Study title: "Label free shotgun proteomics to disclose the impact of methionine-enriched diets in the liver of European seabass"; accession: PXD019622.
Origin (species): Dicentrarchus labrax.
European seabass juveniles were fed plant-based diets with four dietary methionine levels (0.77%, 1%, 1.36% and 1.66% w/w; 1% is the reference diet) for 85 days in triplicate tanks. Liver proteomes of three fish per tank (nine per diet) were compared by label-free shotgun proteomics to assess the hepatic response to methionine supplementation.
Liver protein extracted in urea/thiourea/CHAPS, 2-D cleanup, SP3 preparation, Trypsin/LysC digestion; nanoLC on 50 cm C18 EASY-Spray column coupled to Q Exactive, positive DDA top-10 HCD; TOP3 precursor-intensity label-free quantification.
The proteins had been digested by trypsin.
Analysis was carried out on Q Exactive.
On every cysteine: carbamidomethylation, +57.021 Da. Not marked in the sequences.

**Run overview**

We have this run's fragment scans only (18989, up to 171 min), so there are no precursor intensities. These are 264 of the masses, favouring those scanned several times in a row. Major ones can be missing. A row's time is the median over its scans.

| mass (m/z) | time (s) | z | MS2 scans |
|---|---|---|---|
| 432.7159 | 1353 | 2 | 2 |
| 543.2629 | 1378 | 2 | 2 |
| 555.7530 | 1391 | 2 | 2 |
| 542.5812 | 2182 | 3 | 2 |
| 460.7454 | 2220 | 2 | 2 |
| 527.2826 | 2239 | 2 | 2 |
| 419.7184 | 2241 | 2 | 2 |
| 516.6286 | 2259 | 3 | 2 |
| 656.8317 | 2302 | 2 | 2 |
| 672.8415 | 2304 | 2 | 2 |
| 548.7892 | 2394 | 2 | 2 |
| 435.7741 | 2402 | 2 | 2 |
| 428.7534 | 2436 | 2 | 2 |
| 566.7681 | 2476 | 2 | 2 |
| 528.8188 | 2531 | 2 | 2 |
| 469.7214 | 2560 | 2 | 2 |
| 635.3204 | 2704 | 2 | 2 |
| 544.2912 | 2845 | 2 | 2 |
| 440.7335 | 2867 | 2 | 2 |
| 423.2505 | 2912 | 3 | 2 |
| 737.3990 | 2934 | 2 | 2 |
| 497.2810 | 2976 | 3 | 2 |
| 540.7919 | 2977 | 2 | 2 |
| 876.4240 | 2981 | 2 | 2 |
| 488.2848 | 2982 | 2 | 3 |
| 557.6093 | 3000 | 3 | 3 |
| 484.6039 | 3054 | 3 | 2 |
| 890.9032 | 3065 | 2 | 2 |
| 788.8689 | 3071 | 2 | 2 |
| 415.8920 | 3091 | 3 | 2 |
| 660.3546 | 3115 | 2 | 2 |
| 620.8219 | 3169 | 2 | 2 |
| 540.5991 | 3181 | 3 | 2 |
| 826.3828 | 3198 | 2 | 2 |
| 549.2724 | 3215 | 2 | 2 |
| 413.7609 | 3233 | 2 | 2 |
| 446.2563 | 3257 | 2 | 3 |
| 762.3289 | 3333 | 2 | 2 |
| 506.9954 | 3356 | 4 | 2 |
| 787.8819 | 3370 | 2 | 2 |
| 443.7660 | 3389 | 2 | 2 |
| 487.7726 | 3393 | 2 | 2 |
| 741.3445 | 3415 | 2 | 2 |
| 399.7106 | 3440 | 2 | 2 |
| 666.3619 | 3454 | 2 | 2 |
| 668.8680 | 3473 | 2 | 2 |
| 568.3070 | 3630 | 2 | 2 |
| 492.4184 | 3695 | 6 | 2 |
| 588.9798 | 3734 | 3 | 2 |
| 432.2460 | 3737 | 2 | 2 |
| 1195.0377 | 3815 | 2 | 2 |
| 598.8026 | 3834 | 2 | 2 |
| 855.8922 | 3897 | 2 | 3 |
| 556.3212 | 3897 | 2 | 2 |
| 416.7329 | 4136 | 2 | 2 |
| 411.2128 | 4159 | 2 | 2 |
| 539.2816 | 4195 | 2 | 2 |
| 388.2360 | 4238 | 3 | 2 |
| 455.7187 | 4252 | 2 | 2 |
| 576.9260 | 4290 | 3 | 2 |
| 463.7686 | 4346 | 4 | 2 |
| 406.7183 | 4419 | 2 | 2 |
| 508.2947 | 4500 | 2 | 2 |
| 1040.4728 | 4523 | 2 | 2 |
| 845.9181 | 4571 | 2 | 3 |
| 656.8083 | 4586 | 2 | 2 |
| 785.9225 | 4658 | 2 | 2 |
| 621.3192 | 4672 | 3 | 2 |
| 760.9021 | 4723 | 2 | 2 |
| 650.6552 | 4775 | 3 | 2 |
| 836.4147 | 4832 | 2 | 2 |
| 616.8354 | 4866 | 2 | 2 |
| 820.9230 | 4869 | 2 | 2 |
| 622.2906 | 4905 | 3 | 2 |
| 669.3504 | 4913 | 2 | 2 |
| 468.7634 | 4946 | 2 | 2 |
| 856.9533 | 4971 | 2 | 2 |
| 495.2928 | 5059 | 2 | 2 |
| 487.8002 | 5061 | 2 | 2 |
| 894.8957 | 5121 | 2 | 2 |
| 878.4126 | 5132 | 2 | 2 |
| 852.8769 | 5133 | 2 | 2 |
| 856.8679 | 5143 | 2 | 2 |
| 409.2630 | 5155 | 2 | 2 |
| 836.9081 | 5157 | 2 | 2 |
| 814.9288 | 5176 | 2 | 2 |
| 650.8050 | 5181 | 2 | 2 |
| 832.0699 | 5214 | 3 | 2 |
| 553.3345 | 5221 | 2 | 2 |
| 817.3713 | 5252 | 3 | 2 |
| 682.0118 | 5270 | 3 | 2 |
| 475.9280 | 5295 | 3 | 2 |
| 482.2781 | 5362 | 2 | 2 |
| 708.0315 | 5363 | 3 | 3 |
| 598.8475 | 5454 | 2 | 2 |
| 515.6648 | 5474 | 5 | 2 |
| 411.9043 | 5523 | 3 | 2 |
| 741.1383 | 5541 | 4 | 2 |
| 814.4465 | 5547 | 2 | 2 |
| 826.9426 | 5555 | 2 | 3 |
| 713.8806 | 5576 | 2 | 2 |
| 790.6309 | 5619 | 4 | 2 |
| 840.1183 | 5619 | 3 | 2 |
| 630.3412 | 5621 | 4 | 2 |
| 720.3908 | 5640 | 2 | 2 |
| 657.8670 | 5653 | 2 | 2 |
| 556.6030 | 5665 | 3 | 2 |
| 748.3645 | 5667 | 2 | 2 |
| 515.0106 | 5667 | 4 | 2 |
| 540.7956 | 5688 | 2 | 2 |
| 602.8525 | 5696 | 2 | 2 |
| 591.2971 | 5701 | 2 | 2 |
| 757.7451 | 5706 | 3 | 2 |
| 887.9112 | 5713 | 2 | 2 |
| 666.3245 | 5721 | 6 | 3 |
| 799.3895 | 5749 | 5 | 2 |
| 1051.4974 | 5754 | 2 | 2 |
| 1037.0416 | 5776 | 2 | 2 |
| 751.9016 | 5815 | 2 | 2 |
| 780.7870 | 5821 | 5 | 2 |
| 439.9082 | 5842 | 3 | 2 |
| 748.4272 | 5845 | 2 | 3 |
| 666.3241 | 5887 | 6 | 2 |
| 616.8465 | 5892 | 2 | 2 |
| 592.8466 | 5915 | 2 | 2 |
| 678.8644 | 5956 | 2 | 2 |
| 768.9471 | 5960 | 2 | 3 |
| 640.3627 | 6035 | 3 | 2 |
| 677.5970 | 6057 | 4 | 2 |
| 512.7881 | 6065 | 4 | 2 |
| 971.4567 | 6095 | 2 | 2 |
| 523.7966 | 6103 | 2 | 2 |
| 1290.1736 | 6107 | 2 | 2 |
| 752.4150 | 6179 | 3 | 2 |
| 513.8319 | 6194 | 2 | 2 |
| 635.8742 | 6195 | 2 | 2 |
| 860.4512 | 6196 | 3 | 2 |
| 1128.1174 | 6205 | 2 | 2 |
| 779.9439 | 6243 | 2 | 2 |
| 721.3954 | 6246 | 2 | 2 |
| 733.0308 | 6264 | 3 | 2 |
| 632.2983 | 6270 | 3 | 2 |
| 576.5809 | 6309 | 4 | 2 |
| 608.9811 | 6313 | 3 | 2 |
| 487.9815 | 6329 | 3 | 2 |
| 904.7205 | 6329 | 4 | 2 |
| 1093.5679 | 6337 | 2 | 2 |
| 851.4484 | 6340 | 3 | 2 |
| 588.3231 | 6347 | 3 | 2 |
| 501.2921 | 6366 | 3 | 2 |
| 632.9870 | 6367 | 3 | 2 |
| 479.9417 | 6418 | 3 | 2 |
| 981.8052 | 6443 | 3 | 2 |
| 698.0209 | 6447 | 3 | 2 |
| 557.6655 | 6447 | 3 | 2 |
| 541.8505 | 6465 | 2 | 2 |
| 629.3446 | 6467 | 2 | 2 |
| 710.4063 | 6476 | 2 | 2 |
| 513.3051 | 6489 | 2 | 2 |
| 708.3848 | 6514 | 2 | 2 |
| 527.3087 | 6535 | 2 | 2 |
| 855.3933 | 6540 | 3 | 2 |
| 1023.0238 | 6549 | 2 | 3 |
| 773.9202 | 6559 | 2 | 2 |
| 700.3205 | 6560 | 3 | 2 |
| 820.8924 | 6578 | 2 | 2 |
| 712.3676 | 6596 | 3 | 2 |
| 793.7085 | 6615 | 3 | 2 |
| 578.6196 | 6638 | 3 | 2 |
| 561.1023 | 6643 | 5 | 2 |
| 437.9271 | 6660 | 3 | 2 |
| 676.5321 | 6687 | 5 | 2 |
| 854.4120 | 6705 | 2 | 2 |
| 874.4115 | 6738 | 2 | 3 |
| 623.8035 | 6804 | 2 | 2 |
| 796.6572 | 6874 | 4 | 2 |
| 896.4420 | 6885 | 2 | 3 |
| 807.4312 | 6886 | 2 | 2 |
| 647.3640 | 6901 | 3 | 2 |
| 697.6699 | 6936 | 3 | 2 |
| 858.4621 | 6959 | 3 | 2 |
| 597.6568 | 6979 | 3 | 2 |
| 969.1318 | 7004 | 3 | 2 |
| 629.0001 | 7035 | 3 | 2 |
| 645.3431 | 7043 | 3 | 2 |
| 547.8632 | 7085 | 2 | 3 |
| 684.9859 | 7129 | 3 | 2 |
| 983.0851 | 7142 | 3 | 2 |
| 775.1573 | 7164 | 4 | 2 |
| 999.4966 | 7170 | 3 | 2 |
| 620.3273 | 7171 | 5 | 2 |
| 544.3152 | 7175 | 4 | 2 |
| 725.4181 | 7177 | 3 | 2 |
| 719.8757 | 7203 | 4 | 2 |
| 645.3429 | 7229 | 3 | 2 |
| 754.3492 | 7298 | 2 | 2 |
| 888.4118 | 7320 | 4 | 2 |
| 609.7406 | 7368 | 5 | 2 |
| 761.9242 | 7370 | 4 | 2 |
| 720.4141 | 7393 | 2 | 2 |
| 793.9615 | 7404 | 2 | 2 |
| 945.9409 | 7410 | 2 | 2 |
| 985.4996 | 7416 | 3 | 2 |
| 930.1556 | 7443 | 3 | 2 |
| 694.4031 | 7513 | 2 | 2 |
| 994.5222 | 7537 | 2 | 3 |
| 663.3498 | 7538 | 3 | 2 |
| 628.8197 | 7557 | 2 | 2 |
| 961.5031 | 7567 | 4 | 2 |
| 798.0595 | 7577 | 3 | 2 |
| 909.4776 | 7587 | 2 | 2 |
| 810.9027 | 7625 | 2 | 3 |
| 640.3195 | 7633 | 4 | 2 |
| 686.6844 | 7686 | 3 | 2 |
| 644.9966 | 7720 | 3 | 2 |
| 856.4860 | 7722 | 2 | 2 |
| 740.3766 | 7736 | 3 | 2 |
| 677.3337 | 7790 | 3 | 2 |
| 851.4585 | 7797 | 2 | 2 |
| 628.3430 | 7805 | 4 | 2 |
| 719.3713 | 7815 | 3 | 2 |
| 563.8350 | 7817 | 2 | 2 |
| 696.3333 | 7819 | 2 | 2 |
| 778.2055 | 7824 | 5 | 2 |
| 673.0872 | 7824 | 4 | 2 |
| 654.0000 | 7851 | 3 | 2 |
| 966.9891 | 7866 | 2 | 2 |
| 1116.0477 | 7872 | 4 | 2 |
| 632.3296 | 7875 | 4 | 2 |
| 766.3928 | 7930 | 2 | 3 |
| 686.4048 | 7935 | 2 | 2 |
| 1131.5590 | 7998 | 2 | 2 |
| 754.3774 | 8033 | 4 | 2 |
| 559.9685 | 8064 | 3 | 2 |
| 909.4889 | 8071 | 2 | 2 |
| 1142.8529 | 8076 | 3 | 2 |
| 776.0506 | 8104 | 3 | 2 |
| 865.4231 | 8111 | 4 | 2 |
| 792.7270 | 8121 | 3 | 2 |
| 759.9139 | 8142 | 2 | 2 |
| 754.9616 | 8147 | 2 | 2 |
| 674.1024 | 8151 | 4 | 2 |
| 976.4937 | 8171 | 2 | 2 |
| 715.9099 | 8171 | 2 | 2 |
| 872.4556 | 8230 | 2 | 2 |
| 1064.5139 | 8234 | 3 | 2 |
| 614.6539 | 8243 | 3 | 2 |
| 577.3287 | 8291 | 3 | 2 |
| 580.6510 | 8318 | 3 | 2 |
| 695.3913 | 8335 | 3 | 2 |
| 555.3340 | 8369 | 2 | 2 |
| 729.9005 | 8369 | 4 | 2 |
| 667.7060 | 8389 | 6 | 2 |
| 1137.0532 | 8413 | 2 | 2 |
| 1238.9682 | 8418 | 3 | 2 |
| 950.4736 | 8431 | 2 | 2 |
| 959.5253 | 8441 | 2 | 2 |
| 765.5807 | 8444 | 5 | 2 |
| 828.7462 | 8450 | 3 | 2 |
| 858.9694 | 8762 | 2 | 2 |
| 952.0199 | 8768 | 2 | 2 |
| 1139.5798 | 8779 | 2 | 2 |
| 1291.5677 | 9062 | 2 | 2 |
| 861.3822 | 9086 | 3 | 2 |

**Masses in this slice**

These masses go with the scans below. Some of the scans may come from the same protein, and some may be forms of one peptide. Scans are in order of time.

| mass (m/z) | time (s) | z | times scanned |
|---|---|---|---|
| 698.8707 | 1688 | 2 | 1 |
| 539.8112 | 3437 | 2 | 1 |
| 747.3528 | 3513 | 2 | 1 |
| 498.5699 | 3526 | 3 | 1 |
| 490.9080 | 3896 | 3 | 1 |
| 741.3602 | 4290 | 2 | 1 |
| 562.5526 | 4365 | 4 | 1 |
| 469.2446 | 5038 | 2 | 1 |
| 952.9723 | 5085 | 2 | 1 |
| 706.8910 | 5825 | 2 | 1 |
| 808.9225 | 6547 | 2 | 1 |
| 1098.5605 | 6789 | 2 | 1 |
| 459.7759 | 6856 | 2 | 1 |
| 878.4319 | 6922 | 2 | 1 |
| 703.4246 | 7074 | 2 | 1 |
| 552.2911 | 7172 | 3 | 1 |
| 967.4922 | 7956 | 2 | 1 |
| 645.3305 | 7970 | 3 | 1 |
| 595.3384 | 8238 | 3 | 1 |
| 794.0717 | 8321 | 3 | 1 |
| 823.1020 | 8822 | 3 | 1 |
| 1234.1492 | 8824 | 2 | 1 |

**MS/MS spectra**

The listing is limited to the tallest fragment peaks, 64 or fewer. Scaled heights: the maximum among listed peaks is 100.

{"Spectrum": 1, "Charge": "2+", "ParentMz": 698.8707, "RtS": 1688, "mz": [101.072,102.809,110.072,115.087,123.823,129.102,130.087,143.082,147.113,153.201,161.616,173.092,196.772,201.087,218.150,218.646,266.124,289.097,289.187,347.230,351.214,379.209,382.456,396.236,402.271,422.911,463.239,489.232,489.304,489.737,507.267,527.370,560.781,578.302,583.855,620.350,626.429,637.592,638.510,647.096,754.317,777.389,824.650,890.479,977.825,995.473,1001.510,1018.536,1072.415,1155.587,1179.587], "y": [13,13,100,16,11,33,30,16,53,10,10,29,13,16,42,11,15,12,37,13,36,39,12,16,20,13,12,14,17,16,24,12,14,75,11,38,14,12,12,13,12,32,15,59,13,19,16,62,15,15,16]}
Marked peaks: 101.072 is imm Q | 110.072 is imm H | 115.087 is a2 | 129.102 is y1-H2O | 130.087 is y1-NH3 | 143.082 is b2 | 147.113 is y1 | 218.150 is y2 | 266.124 is HQ internal | 289.097 is CQ internal | 289.187 is y3 | 351.214 is a4 | 379.209 is b4 | 402.271 is y4 | 489.232 is b9-H2O 2+ | 489.304 is y5 | 489.737 is b9-H2O 2+ M+1 | 507.267 is b5 | 578.302 is y10 2+ | 620.350 is b6 | 777.389 is y7 | 890.479 is y8 | 995.473 is b9 | 1001.510 is y9-NH3 | 1018.536 is y9 | 1155.587 is y10 | 1179.587 is b11
Call: AAVHQLCQSLAAK (0.99)

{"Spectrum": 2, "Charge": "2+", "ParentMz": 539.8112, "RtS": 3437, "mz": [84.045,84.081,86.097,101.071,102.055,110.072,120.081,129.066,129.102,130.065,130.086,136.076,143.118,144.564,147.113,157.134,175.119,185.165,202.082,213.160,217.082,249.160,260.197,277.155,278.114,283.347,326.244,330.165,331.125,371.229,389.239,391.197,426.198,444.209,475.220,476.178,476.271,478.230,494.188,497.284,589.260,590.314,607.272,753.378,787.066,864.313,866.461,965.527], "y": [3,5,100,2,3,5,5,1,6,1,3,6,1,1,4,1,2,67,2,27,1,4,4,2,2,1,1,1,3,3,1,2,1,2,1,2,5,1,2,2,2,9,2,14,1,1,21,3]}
Marked peaks: 84.045 is imm E-H2O | 84.081 is imm K-NH3 | 86.097 is imm L/I | 102.055 is imm E | 129.102 is y1-H2O | 130.086 is y1-NH3 | 136.076 is imm Y | 147.113 is y1 | 185.165 is a2 | 202.082 is NS internal | 213.160 is b2 | 217.082 is SE internal | 249.160 is IY-CO internal | 260.197 is y2 | 277.155 is IY internal | 278.114 is YN internal | 326.244 is b3 | 330.165 is SEL internal | 331.125 is NSE internal | 371.229 is y3-H2O | 389.239 is y3 | 391.197 is IYN internal | 444.209 is NSEL internal | 476.271 is y4 | 478.230 is IYNS internal | 494.188 is YNSE internal | 590.314 is y5 | 753.378 is y6 | 866.461 is y7 | 965.527 is y8
Call: IVIYNSELK (0.99)

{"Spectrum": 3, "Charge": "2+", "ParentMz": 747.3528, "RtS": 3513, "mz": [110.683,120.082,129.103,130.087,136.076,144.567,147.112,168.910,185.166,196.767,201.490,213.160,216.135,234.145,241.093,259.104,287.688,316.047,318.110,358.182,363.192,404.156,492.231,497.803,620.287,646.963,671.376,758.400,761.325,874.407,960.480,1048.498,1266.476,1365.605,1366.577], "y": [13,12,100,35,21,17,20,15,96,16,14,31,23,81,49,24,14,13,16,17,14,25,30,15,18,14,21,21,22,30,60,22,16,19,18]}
Marked peaks: 129.103 is y1-H2O | 130.087 is y1-NH3 | 147.112 is y1 | 216.135 is y2-H2O | 234.145 is y2 | 318.110 is GME internal | 358.182 is y6-H2O 2+ | 363.192 is y3 | 492.231 is y4 | 620.287 is y5 | 761.325 is b6 | 874.407 is b7 | 1048.498 is y8 | 1365.605 is y11
Call: KGMEEWIQEESK (0.99)

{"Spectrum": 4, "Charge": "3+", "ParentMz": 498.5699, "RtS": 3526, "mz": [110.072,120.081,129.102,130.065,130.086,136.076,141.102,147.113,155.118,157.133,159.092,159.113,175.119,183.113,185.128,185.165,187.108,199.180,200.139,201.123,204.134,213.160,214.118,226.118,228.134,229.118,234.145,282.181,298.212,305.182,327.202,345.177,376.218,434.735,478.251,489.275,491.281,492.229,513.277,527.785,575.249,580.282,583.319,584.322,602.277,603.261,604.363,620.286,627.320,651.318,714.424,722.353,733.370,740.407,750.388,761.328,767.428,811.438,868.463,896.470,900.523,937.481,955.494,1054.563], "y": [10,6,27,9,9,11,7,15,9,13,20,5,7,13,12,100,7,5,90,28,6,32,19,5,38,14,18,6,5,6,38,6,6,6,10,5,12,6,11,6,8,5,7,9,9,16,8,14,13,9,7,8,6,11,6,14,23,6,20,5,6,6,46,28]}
Same neutral mass as scan 3, at another charge and at about the same time. Recurring here: that scan's b6, y1, y2, y4 and y5.
Marked peaks: 129.102 is y1-H2O | 130.086 is y1-NH3 | 147.113 is y1 | 159.092 is imm W | 234.145 is y2 | 345.177 is y3-H2O | 492.229 is y4 | 575.249 is b5 | 602.277 is y5-H2O | 603.261 is y5-NH3 | 620.286 is y5 | 733.370 is y6 | 761.328 is b6
Call: KGMEEWIQEESK (0.90)
Probable co-eluting peptide: IVNIVSGALNHAASK, charge 3, m/z 498.62; its peaks: 213.160 is b2 | 305.182 is y3 | 327.202 is b3 | 376.218 is y4 | 513.277 is y5 | 627.320 is y6 | 740.407 is y7 | 811.438 is y8 | 868.463 is y9 | 955.494 is y10 | 1054.563 is y11

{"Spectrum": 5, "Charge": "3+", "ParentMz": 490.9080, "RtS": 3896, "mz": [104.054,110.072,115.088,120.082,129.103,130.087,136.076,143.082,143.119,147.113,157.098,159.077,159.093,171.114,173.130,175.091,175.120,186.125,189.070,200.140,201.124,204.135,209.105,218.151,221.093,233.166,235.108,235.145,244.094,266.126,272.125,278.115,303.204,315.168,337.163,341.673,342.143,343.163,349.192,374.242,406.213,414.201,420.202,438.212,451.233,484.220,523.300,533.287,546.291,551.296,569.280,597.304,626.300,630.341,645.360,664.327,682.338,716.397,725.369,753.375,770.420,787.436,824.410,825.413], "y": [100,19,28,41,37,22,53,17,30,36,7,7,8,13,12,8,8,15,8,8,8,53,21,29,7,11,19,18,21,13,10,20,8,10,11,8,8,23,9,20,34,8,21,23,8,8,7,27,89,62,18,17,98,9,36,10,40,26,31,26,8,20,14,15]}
Marked peaks: 104.054 is imm M | 115.088 is a2 | 129.103 is y1-H2O | 130.087 is y1-NH3 | 136.076 is imm Y | 143.082 is b2 | 147.113 is y1 | 200.140 is y2-H2O | 201.124 is y2-NH3 | 218.151 is y2 | 278.115 is GYG internal | 349.192 is y3 | 406.213 is y4 | 569.280 is y5 | 597.304 is b8-H2O | 626.300 is y6 | 725.369 is y7
Call: AALSGTGGMVGYGMAK (0.99)

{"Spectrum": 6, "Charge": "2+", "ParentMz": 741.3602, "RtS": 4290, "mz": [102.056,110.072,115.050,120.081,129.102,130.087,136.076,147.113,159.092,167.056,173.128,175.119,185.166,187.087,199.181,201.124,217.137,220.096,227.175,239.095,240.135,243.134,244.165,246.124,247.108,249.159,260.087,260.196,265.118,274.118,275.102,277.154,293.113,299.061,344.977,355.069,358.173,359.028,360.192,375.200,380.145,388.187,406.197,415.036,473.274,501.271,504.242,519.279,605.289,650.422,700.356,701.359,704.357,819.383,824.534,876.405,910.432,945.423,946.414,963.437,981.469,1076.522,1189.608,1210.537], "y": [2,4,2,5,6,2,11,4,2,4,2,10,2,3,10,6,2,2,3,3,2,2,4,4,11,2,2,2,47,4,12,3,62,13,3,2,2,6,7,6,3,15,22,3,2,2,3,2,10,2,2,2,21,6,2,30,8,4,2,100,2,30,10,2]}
Marked peaks: 102.056 is a1 | 136.076 is imm Y | 173.128 is IS-CO internal | 175.119 is y1 | 199.181 is LI-CO internal | 201.124 is IS internal | 227.175 is LI internal | 249.159 is YL-CO internal | 260.087 is SGD internal | 265.118 is a2 | 275.102 is b2-H2O | 277.154 is YL internal | 293.113 is b2 | 358.173 is y3-NH3 | 375.200 is y3 | 388.187 is b3-H2O | 406.197 is b3 | 501.271 is b4-H2O | 504.242 is y4 | 519.279 is b4 | 605.289 is y5 | 704.357 is y6 | 819.383 is y7 | 876.405 is y8 | 945.423 is y9-H2O | 946.414 is y9-NH3 | 963.437 is y9 | 1076.522 is y10 | 1189.608 is y11
Call: EYLISGDVTEAER (0.99)

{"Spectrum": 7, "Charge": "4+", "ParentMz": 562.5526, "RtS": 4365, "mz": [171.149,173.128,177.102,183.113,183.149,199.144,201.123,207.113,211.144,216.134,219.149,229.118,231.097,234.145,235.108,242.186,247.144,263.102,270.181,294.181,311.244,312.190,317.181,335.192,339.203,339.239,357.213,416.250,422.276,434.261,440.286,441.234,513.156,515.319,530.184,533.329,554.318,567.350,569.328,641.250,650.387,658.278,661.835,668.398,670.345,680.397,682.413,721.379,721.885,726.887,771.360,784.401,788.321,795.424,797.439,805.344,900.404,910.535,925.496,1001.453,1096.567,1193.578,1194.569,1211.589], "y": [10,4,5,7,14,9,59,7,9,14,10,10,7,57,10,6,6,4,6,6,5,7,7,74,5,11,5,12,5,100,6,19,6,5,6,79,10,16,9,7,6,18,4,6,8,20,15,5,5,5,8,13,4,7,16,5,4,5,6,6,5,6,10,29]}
Marked peaks: no ion series assigned
Call: not identified

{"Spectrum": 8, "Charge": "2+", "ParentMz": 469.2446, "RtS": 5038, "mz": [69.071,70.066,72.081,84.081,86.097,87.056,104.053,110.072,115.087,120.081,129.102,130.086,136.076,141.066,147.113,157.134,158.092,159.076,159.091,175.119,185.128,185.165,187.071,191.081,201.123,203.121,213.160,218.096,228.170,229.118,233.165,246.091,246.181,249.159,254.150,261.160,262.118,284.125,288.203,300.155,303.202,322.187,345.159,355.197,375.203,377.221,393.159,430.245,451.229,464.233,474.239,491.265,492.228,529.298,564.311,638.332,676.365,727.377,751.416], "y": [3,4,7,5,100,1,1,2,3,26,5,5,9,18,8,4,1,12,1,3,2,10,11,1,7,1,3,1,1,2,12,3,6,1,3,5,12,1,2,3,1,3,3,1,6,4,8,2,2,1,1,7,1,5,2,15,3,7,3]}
Marked peaks: 72.081 is imm V | 84.081 is imm K-NH3 | 86.097 is imm L/I | 87.056 is imm N | 104.053 is imm M | 120.081 is imm F | 129.102 is y1-H2O | 130.086 is y1-NH3 | 147.113 is y1 | 159.076 is a2 | 187.071 is b2 | 201.123 is DI-CO internal | 218.096 is NM-CO internal | 228.170 is y2-H2O | 229.118 is DI internal | 233.165 is IF-CO internal | 246.091 is NM internal | 246.181 is y2 | 261.160 is IF internal | 262.118 is FN internal | 300.155 is b3 | 345.159 is NMV internal | 375.203 is IFN internal | 377.221 is y3 | 393.159 is FNM internal | 474.239 is y4-NH3 | 491.265 is y4 | 492.228 is FNMV internal | 638.332 is y5 | 751.416 is y6
Call: ADIFNMVK (0.99)

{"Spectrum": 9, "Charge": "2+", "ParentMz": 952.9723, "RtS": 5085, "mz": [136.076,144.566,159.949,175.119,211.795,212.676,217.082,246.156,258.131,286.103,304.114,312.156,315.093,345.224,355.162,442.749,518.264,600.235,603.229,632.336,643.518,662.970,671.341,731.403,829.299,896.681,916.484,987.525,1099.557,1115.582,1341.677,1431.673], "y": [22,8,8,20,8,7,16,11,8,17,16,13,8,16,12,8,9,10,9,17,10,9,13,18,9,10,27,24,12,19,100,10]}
Marked peaks: 175.119 is y1 | 217.082 is SE internal | 246.156 is y2 | 286.103 is SES-H2O internal | 304.114 is SES internal | 312.156 is b3-H2O | 345.224 is y3 | 355.162 is PEQ internal | 632.336 is y6 | 671.341 is y13 2+ | 731.403 is y7 | 916.484 is y9 | 987.525 is y10 | 1115.582 is y11 | 1341.677 is y13
Call: LSESFPEQAGQVTADVAR (0.99)

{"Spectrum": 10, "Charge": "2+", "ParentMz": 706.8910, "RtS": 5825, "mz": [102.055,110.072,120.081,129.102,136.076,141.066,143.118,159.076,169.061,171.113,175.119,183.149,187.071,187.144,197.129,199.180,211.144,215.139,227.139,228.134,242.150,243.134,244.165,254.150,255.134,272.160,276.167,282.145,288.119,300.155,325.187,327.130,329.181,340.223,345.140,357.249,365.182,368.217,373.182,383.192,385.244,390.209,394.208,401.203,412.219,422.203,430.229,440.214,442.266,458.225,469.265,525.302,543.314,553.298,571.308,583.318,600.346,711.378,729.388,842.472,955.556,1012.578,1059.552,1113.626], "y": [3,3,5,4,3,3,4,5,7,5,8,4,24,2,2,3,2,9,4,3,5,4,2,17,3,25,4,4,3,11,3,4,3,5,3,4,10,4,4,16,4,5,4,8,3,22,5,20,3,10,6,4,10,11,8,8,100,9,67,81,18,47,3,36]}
Marked peaks: 102.055 is a1 | 143.118 is GI-CO internal | 159.076 is a2 | 169.061 is b2-H2O | 171.113 is GI internal | 175.119 is y1 | 183.149 is PI-CO internal | 187.071 is b2 | 187.144 is IT-CO internal | 197.129 is IT-H2O internal | 211.144 is PI internal | 215.139 is IT internal | 228.134 is IN internal | 243.134 is IE internal | 272.160 is a3 | 276.167 is y2 | 282.145 is b3-H2O | 300.155 is b3 | 325.187 is PIN internal | 329.181 is INT internal | 373.182 is y3-NH3 | 383.192 is b4-H2O | 385.244 is ITGL internal | 390.209 is y3 | 401.203 is b4 | 430.229 is a5 | 440.214 is b5-H2O | 458.225 is b5 | 543.314 is a6 | 553.298 is b6-H2O | 571.308 is b6 | 583.318 is y5-NH3 | 600.346 is y5 | 711.378 is y6-H2O | 729.388 is y6 | 842.472 is y7 | 955.556 is y8 | 1012.578 is y9 | 1113.626 is y10
Call: EGITGLIEPINTR (0.99)

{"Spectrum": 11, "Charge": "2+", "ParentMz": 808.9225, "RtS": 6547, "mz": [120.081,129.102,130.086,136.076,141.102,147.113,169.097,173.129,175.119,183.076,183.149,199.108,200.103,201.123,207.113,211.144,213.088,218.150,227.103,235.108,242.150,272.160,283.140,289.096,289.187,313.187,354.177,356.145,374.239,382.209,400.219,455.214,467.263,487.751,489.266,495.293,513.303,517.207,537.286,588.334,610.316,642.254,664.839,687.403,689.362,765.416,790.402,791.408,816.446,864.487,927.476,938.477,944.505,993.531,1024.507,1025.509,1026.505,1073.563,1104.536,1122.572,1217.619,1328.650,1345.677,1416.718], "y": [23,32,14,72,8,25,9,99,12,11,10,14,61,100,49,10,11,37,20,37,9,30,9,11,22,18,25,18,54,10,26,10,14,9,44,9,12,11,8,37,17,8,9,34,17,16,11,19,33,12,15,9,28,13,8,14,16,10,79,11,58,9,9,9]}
Marked peaks: 129.102 is y1-H2O | 130.086 is y1-NH3 | 147.113 is y1 | 173.129 is a2 | 200.103 is AQ internal | 201.123 is b2 | 218.150 is y2 | 242.150 is QL internal | 272.160 is b3 | 289.096 is CQ internal | 313.187 is LAQ internal | 374.239 is y4 | 382.209 is b4-H2O | 400.219 is b4 | 489.266 is y5 | 495.293 is b5-H2O | 513.303 is b5 | 517.207 is CQEV internal | 588.334 is y6 | 687.403 is y7 | 816.446 is y8 | 927.476 is y9-NH3 | 944.505 is y9 | 1104.536 is y10 | 1217.619 is y11 | 1328.650 is y12-NH3 | 1345.677 is y12 | 1416.718 is y13
Call: SLAQLCQEVVDGVAK (0.99)

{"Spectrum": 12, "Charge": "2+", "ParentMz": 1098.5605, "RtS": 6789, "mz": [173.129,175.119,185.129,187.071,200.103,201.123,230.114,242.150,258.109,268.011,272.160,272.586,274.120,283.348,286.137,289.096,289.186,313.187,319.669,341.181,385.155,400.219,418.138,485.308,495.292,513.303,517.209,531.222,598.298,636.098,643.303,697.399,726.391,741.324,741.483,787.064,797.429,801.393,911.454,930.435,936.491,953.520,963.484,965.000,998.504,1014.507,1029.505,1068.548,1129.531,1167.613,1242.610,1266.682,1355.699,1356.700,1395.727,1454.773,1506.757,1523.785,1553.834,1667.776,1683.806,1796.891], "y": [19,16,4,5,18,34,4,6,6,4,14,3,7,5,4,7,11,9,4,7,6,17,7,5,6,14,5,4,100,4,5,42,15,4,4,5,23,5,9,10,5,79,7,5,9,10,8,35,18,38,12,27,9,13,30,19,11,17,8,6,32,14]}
Relative to scan 11, this peptide measures about 579.28 Da heavier. The peaks in common include that scan's b2, b3, b4 and b5. Shifted by that mass: that scan's y1 to 726.391 (y5 here), y2 to 797.429 (y6 here), y4 to 953.520 (y8 here), y5 to 1068.548 (y9 here), y6 to 1167.613 (y10 here).
Marked peaks: 173.129 is a2 | 175.119 is y1 | 185.129 is LA internal | 200.103 is AQ internal | 201.123 is b2 | 230.114 is QE-CO internal | 242.150 is QL internal | 258.109 is QE internal | 272.160 is b3 | 274.120 is LC internal | 289.096 is CQ internal | 313.187 is LAQ internal | 400.219 is b4 | 418.138 is CQE internal | 485.308 is a5 | 495.292 is b5-H2O | 513.303 is b5 | 517.209 is CQEV internal | 531.222 is LCQE internal | 598.298 is y4 | 726.391 is y5 | 797.429 is y6 | 801.393 is b7 | 930.435 is b8 | 936.491 is y8-NH3 | 953.520 is y8 | 998.504 is y17 2+ | 1029.505 is b9 | 1068.548 is y9 | 1167.613 is y10 | 1266.682 is y11 | 1395.727 is y12 | 1506.757 is y13-NH3 | 1523.785 is y13 | 1683.806 is y14 | 1796.891 is y15
Call: SLAQLCQEVVDGVAKPYYR (0.99)

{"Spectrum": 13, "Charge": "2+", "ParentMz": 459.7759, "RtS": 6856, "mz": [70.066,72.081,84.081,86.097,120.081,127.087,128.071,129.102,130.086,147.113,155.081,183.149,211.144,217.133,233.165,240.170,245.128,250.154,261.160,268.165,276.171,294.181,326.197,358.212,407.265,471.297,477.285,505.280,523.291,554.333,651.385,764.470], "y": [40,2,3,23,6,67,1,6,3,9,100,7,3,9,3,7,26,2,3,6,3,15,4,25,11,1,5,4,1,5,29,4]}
Marked peaks: 70.066 is imm P | 84.081 is imm K-NH3 | 86.097 is imm L/I | 120.081 is imm F | 127.087 is a2 | 129.102 is y1-H2O | 130.086 is y1-NH3 | 147.113 is y1 | 155.081 is b2 | 183.149 is PL-CO internal | 211.144 is PL internal | 217.133 is PF-CO internal | 233.165 is FL-CO internal | 240.170 is a3 | 245.128 is PF internal | 250.154 is b3-H2O | 261.160 is FL internal | 268.165 is b3 | 276.171 is y2-H2O | 294.181 is y2 | 326.197 is y5 2+ | 358.212 is LPF internal | 407.265 is y3 | 471.297 is LPFL internal | 505.280 is PFLF internal | 554.333 is y4 | 651.385 is y5 | 764.470 is y6
Call: GPLPFLFK (0.99)

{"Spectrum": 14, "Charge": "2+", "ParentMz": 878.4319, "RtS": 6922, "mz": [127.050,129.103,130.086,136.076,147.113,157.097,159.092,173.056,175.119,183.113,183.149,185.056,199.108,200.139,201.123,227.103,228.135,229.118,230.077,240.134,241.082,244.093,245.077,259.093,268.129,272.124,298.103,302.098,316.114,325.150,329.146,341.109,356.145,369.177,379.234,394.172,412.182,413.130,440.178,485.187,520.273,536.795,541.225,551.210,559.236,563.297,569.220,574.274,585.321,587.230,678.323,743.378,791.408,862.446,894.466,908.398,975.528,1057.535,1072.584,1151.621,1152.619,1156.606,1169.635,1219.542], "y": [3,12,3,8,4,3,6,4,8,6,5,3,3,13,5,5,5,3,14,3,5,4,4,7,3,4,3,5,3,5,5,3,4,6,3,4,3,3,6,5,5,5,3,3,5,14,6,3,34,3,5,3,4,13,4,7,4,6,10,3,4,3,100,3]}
Marked peaks: 129.103 is GV-CO internal | 157.097 is GV internal | 173.056 is b2 | 175.119 is y1 | 201.123 is ID-CO internal | 229.118 is ID internal | 241.082 is EE-H2O internal | 245.077 is DE internal | 259.093 is EE internal | 298.103 is EEG-H2O internal | 302.098 is b3 | 316.114 is EEG internal | 379.234 is PPIA internal | 413.130 is b4-H2O | 536.795 is y10 2+ | 559.236 is a6 | 563.297 is y5 | 569.220 is b6-H2O | 585.321 is y11 2+ | 587.230 is b6 | 678.323 is y6 | 791.408 is y7 | 862.446 is y8 | 975.528 is y9 | 1072.584 is y10 | 1151.621 is y11-H2O | 1152.619 is y11-NH3 | 1169.635 is y11
Call: GDEEGVPPIAIDMSGIR (0.99)

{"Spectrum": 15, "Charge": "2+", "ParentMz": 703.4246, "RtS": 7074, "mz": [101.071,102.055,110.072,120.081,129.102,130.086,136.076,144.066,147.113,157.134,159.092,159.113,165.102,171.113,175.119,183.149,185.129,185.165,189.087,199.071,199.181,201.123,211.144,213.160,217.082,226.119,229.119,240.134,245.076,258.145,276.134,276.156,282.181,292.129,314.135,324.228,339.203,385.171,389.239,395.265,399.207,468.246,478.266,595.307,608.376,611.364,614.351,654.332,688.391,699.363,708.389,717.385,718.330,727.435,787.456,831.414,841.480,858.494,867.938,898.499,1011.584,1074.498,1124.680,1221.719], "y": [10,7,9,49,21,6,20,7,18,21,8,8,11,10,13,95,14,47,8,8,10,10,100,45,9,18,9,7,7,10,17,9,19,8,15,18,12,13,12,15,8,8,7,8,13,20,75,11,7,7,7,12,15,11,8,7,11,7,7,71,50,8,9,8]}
Marked peaks: 101.071 is imm Q | 102.055 is imm E | 129.102 is y1-H2O | 130.086 is y1-NH3 | 147.113 is y1 | 157.134 is a2 | 185.129 is b2 | 258.145 is y2-H2O | 276.156 is y2 | 282.181 is b3 | 324.228 is LPL internal | 339.203 is LPQ internal | 389.239 is y3 | 395.265 is b4 | 468.246 is PQIE internal | 608.376 is PLIGNL internal | 611.364 is y11 2+ | 614.351 is y5 | 727.435 is y6 | 841.480 is y7 | 898.499 is y8 | 1011.584 is y9 | 1221.719 is y11
Call: ALPLIGNLPQIEK (0.99)

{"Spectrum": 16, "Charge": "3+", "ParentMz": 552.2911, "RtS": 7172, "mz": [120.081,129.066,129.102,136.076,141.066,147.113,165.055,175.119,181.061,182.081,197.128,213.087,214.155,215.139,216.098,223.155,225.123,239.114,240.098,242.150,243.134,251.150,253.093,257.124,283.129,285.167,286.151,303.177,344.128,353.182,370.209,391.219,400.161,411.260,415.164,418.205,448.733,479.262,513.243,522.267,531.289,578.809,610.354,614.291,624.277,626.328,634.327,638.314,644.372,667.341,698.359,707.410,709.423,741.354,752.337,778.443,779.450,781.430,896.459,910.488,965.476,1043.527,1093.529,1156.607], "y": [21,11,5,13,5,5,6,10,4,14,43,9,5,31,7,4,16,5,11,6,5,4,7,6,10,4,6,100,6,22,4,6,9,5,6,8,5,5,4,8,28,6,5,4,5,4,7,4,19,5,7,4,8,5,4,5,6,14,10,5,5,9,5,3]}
Marked peaks: 120.081 is imm F | 175.119 is y1 | 214.155 is LQ-CO internal | 215.139 is a2 | 223.155 is HI-CO internal | 225.123 is b2-H2O | 242.150 is LQ internal | 243.134 is b2 | 251.150 is HI internal | 253.093 is DH internal | 257.124 is QQ internal | 285.167 is y2-H2O | 286.151 is y2-NH3 | 303.177 is y2 | 353.182 is b3-H2O | 370.209 is LQQ internal | 391.219 is y6 2+ | 400.161 is FDH internal | 418.205 is y3 | 448.733 is y7 2+ | 479.262 is DHIL internal | 513.243 is LFDH internal | 522.267 is y8 2+ | 531.289 is y4 | 578.809 is y9 2+ | 634.327 is y10-NH3 2+ | 644.372 is y5 | 698.359 is y11-NH3 2+ | 781.430 is y6 | 896.459 is y7 | 1043.527 is y8 | 1156.607 is y9
Call: ELQQLFDHILDQR (0.99)

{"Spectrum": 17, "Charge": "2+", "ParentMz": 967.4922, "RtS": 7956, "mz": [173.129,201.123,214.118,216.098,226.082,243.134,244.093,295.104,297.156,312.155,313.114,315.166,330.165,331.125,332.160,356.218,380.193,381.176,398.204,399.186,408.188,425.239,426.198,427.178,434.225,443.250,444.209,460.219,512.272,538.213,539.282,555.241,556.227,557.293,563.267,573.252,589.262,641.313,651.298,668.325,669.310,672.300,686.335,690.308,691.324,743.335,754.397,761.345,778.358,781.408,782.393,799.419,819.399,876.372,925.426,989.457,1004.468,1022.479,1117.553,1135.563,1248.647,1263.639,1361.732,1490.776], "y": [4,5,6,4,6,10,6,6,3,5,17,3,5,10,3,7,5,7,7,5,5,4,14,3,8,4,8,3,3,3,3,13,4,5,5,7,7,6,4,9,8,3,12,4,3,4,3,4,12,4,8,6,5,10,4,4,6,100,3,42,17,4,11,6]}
Marked peaks: 173.129 is SL-CO internal | 201.123 is SL internal | 216.098 is a2 | 226.082 is b2-H2O | 243.134 is LE internal | 244.093 is b2 | 312.155 is SLE-H2O internal | 313.114 is b3-H2O | 315.166 is y3-H2O | 330.165 is SLE internal | 331.125 is b3 | 332.160 is PFS internal | 356.218 is LEL internal | 426.198 is b4-H2O | 427.178 is b4-NH3 | 434.225 is y4 | 443.250 is SLEL internal | 444.209 is b4 | 460.219 is PFSQ internal | 555.241 is b5-H2O | 556.227 is b5-NH3 | 563.267 is y5 | 573.252 is b5 | 589.262 is PFSQE internal | 668.325 is b6-H2O | 669.310 is b6-NH3 | 686.335 is b6 | 690.308 is PFSQET internal | 691.324 is y6 | 778.358 is y7 | 781.408 is b7-H2O | 782.393 is b7-NH3 | 799.419 is b7 | 925.426 is y8 | 1004.468 is y9-H2O | 1022.479 is y9 | 1117.553 is y10-H2O | 1135.563 is y10 | 1248.647 is y11 | 1361.732 is y12 | 1490.776 is y13
Call: ENSLELIIPFSQETADK (0.99)

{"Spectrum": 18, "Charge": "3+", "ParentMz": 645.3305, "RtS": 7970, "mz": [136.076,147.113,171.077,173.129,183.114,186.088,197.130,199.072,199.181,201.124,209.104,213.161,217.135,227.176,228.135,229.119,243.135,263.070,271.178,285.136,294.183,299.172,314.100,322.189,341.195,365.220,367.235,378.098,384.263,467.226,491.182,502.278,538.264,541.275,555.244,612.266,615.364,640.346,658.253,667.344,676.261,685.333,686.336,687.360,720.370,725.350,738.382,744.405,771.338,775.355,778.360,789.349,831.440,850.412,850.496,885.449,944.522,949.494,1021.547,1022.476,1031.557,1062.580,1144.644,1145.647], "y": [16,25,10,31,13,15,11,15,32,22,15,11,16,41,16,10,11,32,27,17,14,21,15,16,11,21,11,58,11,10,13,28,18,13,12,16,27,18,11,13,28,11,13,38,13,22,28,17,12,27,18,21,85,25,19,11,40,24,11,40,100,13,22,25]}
Marked peaks: 147.113 is y1 | 173.129 is IS-CO internal | 183.114 is y3 2+ | 186.088 is AGG internal | 199.072 is b2-CH4SO | 199.181 is LI-CO internal | 201.124 is IS internal | 209.104 is HA internal | 227.176 is LI internal | 228.135 is GGL internal | 229.119 is DL internal | 243.135 is EL internal | 263.070 is b2 | 294.183 is y2 | 299.172 is LAGG internal | 314.100 is b3-CH4SO | 322.189 is LHA internal | 365.220 is y3 | 378.098 is b3 | 467.226 is SELH internal | 491.182 is b4 | 502.278 is y4 | 555.244 is b6-CH4SO | 612.266 is b7-CH4SO | 615.364 is y5 | 658.253 is b7-H2O | 676.261 is b7 | 725.350 is b8-CH4SO | 744.405 is y6 | 771.338 is b8-H2O | 789.349 is b8 | 831.440 is y7 | 944.522 is y8 | 1031.557 is y9 | 1144.644 is y10 | 1145.647 is y10 M+1
Call: M[Oxidation]DDLAGGLISLSELHAFK via the M+1 peak (0.90)

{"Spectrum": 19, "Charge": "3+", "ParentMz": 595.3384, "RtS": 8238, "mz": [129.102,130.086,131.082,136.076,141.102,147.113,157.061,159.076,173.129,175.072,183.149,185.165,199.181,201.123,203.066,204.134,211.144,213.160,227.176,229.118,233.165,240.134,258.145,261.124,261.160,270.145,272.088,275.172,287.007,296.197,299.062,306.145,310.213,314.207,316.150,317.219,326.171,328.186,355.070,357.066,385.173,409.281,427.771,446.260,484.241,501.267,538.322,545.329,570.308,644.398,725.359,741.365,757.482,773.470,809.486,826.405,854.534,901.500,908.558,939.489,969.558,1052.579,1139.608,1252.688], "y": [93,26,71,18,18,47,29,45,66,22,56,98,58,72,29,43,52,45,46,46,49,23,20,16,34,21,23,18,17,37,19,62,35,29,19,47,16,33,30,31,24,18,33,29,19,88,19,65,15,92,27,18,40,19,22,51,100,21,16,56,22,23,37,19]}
Marked peaks: 129.102 is y1-H2O | 130.086 is y1-NH3 | 131.082 is a2 | 147.113 is y1 | 159.076 is b2 | 258.145 is y2-NH3 | 275.172 is y2 | 296.197 is LLS-H2O internal | 306.145 is b3 | 314.207 is LLS internal | 484.241 is y4-NH3 | 501.267 is y4 | 570.308 is y10 2+ | 725.359 is y6 | 826.405 is y7 | 939.489 is y8 | 1052.579 is y9 | 1139.608 is y10 | 1252.688 is y11
Call: SAFLLLSLLTSHPEQK (0.99)
Probable co-eluting peptide: VIDSSLSLDPLVVELGK, charge 3, m/z 595.34; its peaks: 204.134 is y2 | 213.160 is b2 | 317.219 is y3 | 328.186 is b3 | 446.260 is y4 | 545.329 is y5 | 644.398 is y6 | 757.482 is y7 | 854.534 is y8 | 969.558 is y9

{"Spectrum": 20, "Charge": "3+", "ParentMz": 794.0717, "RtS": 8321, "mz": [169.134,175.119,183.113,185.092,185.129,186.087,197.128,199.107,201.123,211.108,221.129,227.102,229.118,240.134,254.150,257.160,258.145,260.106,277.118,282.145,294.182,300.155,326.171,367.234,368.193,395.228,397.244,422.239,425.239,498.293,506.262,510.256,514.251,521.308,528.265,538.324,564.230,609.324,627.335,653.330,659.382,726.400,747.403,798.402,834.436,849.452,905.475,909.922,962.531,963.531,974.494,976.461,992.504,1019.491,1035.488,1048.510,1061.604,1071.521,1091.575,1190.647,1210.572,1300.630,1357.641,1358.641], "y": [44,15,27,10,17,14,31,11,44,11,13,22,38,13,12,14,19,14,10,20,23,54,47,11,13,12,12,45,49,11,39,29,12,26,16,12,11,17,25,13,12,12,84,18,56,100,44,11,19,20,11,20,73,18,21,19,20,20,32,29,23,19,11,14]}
Marked peaks: 185.092 is SP internal | 185.129 is AL internal | 199.107 is PE-CO internal | 201.123 is a2 | 211.108 is b2-H2O | 227.102 is PE internal | 229.118 is b2 | 257.160 is y2-H2O | 258.145 is y2-NH3 | 277.118 is EF internal | 282.145 is b3-H2O | 300.155 is b3 | 326.171 is PEV internal | 395.228 is b4-H2O | 422.239 is y3 | 510.256 is b5-H2O | 521.308 is y4 | 528.265 is b5 | 609.324 is b6-H2O | 627.335 is b6 | 726.400 is b7 | 747.403 is y6 | 834.436 is y7 | 905.475 is y8 | 974.494 is y9-H2O | 992.504 is y9 | 1071.521 is b10 | 1091.575 is y10
Call: EVALDVVDTEFAVSASPEVFQK (0.99)

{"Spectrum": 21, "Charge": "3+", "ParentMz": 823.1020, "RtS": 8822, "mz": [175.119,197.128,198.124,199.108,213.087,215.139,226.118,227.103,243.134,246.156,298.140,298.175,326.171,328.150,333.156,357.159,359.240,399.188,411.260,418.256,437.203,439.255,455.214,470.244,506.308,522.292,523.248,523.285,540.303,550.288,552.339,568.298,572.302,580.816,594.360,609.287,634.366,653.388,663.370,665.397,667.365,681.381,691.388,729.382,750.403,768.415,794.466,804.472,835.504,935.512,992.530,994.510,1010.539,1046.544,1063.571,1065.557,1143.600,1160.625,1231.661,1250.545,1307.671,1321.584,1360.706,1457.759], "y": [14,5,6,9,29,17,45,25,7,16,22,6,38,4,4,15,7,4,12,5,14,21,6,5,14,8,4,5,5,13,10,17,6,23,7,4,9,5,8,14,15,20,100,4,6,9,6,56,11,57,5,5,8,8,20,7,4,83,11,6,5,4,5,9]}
Marked peaks: 175.119 is y1 | 198.124 is PQ-CO internal | 199.108 is TP internal | 213.087 is PD internal | 215.139 is a2 | 226.118 is PQ internal | 227.103 is PE internal | 243.134 is b2 | 246.156 is y2 | 298.140 is PEA internal | 326.171 is LPD internal | 328.150 is TPE internal | 333.156 is GQF internal | 357.159 is PQM internal | 359.240 is y3 | 399.188 is TPEA internal | 437.203 is b4-H2O | 439.255 is LPDL internal | 455.214 is b4 | 470.244 is PQML internal | 506.308 is y4 | 523.248 is PEAPQ internal | 540.303 is a5 | 550.288 is b5-H2O | 552.339 is PDLIL internal | 568.298 is b5 | 572.302 is y10-NH3 2+ | 580.816 is y10 2+ | 634.366 is y5 | 653.388 is a6 | 663.370 is b6-H2O | 667.365 is PDLILD internal | 681.381 is b6 | 691.388 is y6 | 729.382 is y13 2+ | 794.466 is b7 | 804.472 is y7 | 935.512 is y8 | 992.530 is b9-H2O | 1010.539 is b9 | 1046.544 is y9-NH3 | 1063.571 is y9 | 1143.600 is y10-NH3 | 1160.625 is y10 | 1231.661 is y11 | 1307.671 is b12 | 1360.706 is y12 | 1457.759 is y13
Call: ELPDLILDTPEAPQMLGQFIAR (0.99)

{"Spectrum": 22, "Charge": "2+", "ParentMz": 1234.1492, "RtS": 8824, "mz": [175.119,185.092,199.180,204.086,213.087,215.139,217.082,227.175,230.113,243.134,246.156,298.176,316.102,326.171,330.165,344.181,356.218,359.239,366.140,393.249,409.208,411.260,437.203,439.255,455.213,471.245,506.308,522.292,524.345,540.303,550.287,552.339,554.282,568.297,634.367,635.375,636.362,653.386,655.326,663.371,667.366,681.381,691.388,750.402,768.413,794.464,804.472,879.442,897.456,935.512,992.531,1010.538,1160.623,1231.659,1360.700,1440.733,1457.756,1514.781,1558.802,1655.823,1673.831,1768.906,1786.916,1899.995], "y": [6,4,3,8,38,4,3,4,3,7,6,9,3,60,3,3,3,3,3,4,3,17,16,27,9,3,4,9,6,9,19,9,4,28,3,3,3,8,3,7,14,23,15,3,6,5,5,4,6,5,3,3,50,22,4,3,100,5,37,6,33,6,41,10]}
Same neutral mass as scan 21, in a different charge state and at about the same time. Shared peaks include that scan's y5, y6, y7, y8, y10, y11, y12 and y13.
Marked peaks: 175.119 is y1 | 185.092 is PD-CO internal | 199.180 is LI-CO internal | 213.087 is PD internal | 215.139 is a2 | 217.082 is DT internal | 227.175 is LI internal | 243.134 is b2 | 246.156 is y2 | 326.171 is LPD internal | 330.165 is LDT internal | 359.239 is y3 | 437.203 is b4-H2O | 439.255 is LPDL internal | 455.213 is b4 | 506.308 is y4 | 540.303 is a5 | 550.287 is b5-H2O | 552.339 is PDLIL internal | 568.297 is b5 | 634.367 is y5 | 653.386 is a6 | 655.326 is PQMLGQ internal | 663.371 is b6-H2O | 667.366 is PDLILD internal | 681.381 is b6 | 691.388 is y6 | 794.464 is b7 | 804.472 is y7 | 935.512 is y8 | 992.531 is b9-H2O | 1010.538 is b9 | 1160.623 is y10 | 1231.659 is y11 | 1360.700 is y12 | 1440.733 is y13-NH3 | 1457.756 is y13 | 1514.781 is b14-H2O | 1558.802 is y14 | 1655.823 is y15-H2O | 1673.831 is y15 | 1768.906 is y16-H2O | 1786.916 is y16 | 1899.995 is y17
Call: ELPDLILDTPEAPQMLGQFIAR (0.99)

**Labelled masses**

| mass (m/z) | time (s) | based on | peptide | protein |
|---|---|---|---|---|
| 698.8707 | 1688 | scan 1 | AAVHQLCQSLAAK | Dihydropteridine reductase (A0A8C4FEM5) |
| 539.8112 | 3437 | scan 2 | IVIYNSELK | Arsenite methyltransferase (A0A8C4E4D1) |
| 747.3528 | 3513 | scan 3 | KGMEEWIQEESK | Cytochrome P450 2G1 (A0A8C4ENN1) |
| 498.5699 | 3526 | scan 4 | KGMEEWIQEESK | Cytochrome P450 2G1 (A0A8C4ENN1) |
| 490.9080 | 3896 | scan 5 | AALSGTGGMVGYGMAK | Dihydropteridine reductase (A0A8C4FEM5) |
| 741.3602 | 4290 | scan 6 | EYLISGDVTEAER | pdcd4a |
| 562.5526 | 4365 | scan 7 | unassigned | - |
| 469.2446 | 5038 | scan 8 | ADIFNMVK | N-acyl-aromatic-L-amino acid amidohydrolase (A0A8C4E6Q7) |
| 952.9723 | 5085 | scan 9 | LSESFPEQAGQVTADVAR | Dihydropteridine reductase (A0A8C4FEM5) |
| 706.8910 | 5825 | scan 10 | EGITGLIEPINTR | hyi |
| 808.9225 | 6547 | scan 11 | SLAQLCQEVVDGVAK | pdia2 |
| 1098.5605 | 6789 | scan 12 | SLAQLCQEVVDGVAKPYYR | pdia2 |
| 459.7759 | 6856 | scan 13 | GPLPFLFK | Cytochrome P450 2G1 (A0A8C4ENN1) |
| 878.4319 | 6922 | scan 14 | GDEEGVPPIAIDMSGIR | Calponin-homology (CH) domain-containing protein (A0A8P4KSI7) |
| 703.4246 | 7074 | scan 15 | ALPLIGNLPQIEK | Cytochrome P450 2G1 (A0A8C4ENN1) |
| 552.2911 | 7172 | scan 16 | ELQQLFDHILDQR | apoba |
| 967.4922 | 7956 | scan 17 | ENSLELIIPFSQETADK | pdia2 |
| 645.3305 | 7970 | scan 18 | M[Oxidation]DDLAGGLISLSELHAFK via the M+1 peak | Globin domain-containing protein (A0A8P4KR17) |
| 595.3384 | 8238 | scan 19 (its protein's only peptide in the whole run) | SAFLLLSLLTSHPEQK | hspbp1 (rests on one peptide) |
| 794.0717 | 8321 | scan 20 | EVALDVVDTEFAVSASPEVFQK | pdia2 |
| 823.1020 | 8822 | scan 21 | ELPDLILDTPEAPQMLGQFIAR | pdcd4a |
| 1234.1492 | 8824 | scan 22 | ELPDLILDTPEAPQMLGQFIAR | pdcd4a |

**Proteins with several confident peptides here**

- Scans 1, 5 and 9: 3 peptides of Dihydropteridine reductase (A0A8C4FEM5). These scans cover residues 50-67 and 133-161 of its 237 residues.
- Scans 3, 4, 13 and 15: 3 peptides of Cytochrome P450 2G1 (LOC127363091, A0A8C4ENN1). These scans cover residues 34-46, 97-104 and 138-149 of its 492 residues.
- Scans 6, 21 and 22: 2 peptides of Programmed cell death protein 4 (pdcd4a, A0A8C4ED26). These scans cover residues 247-268 and 338-350 of its 467 residues.
- Scans 11, 12, 17 and 20: 4 peptides of Protein disulfide-isomerase (pdia2, A0A8C4IP19). These scans cover residues 222-243, 283-299 and 388-406 of its 606 residues.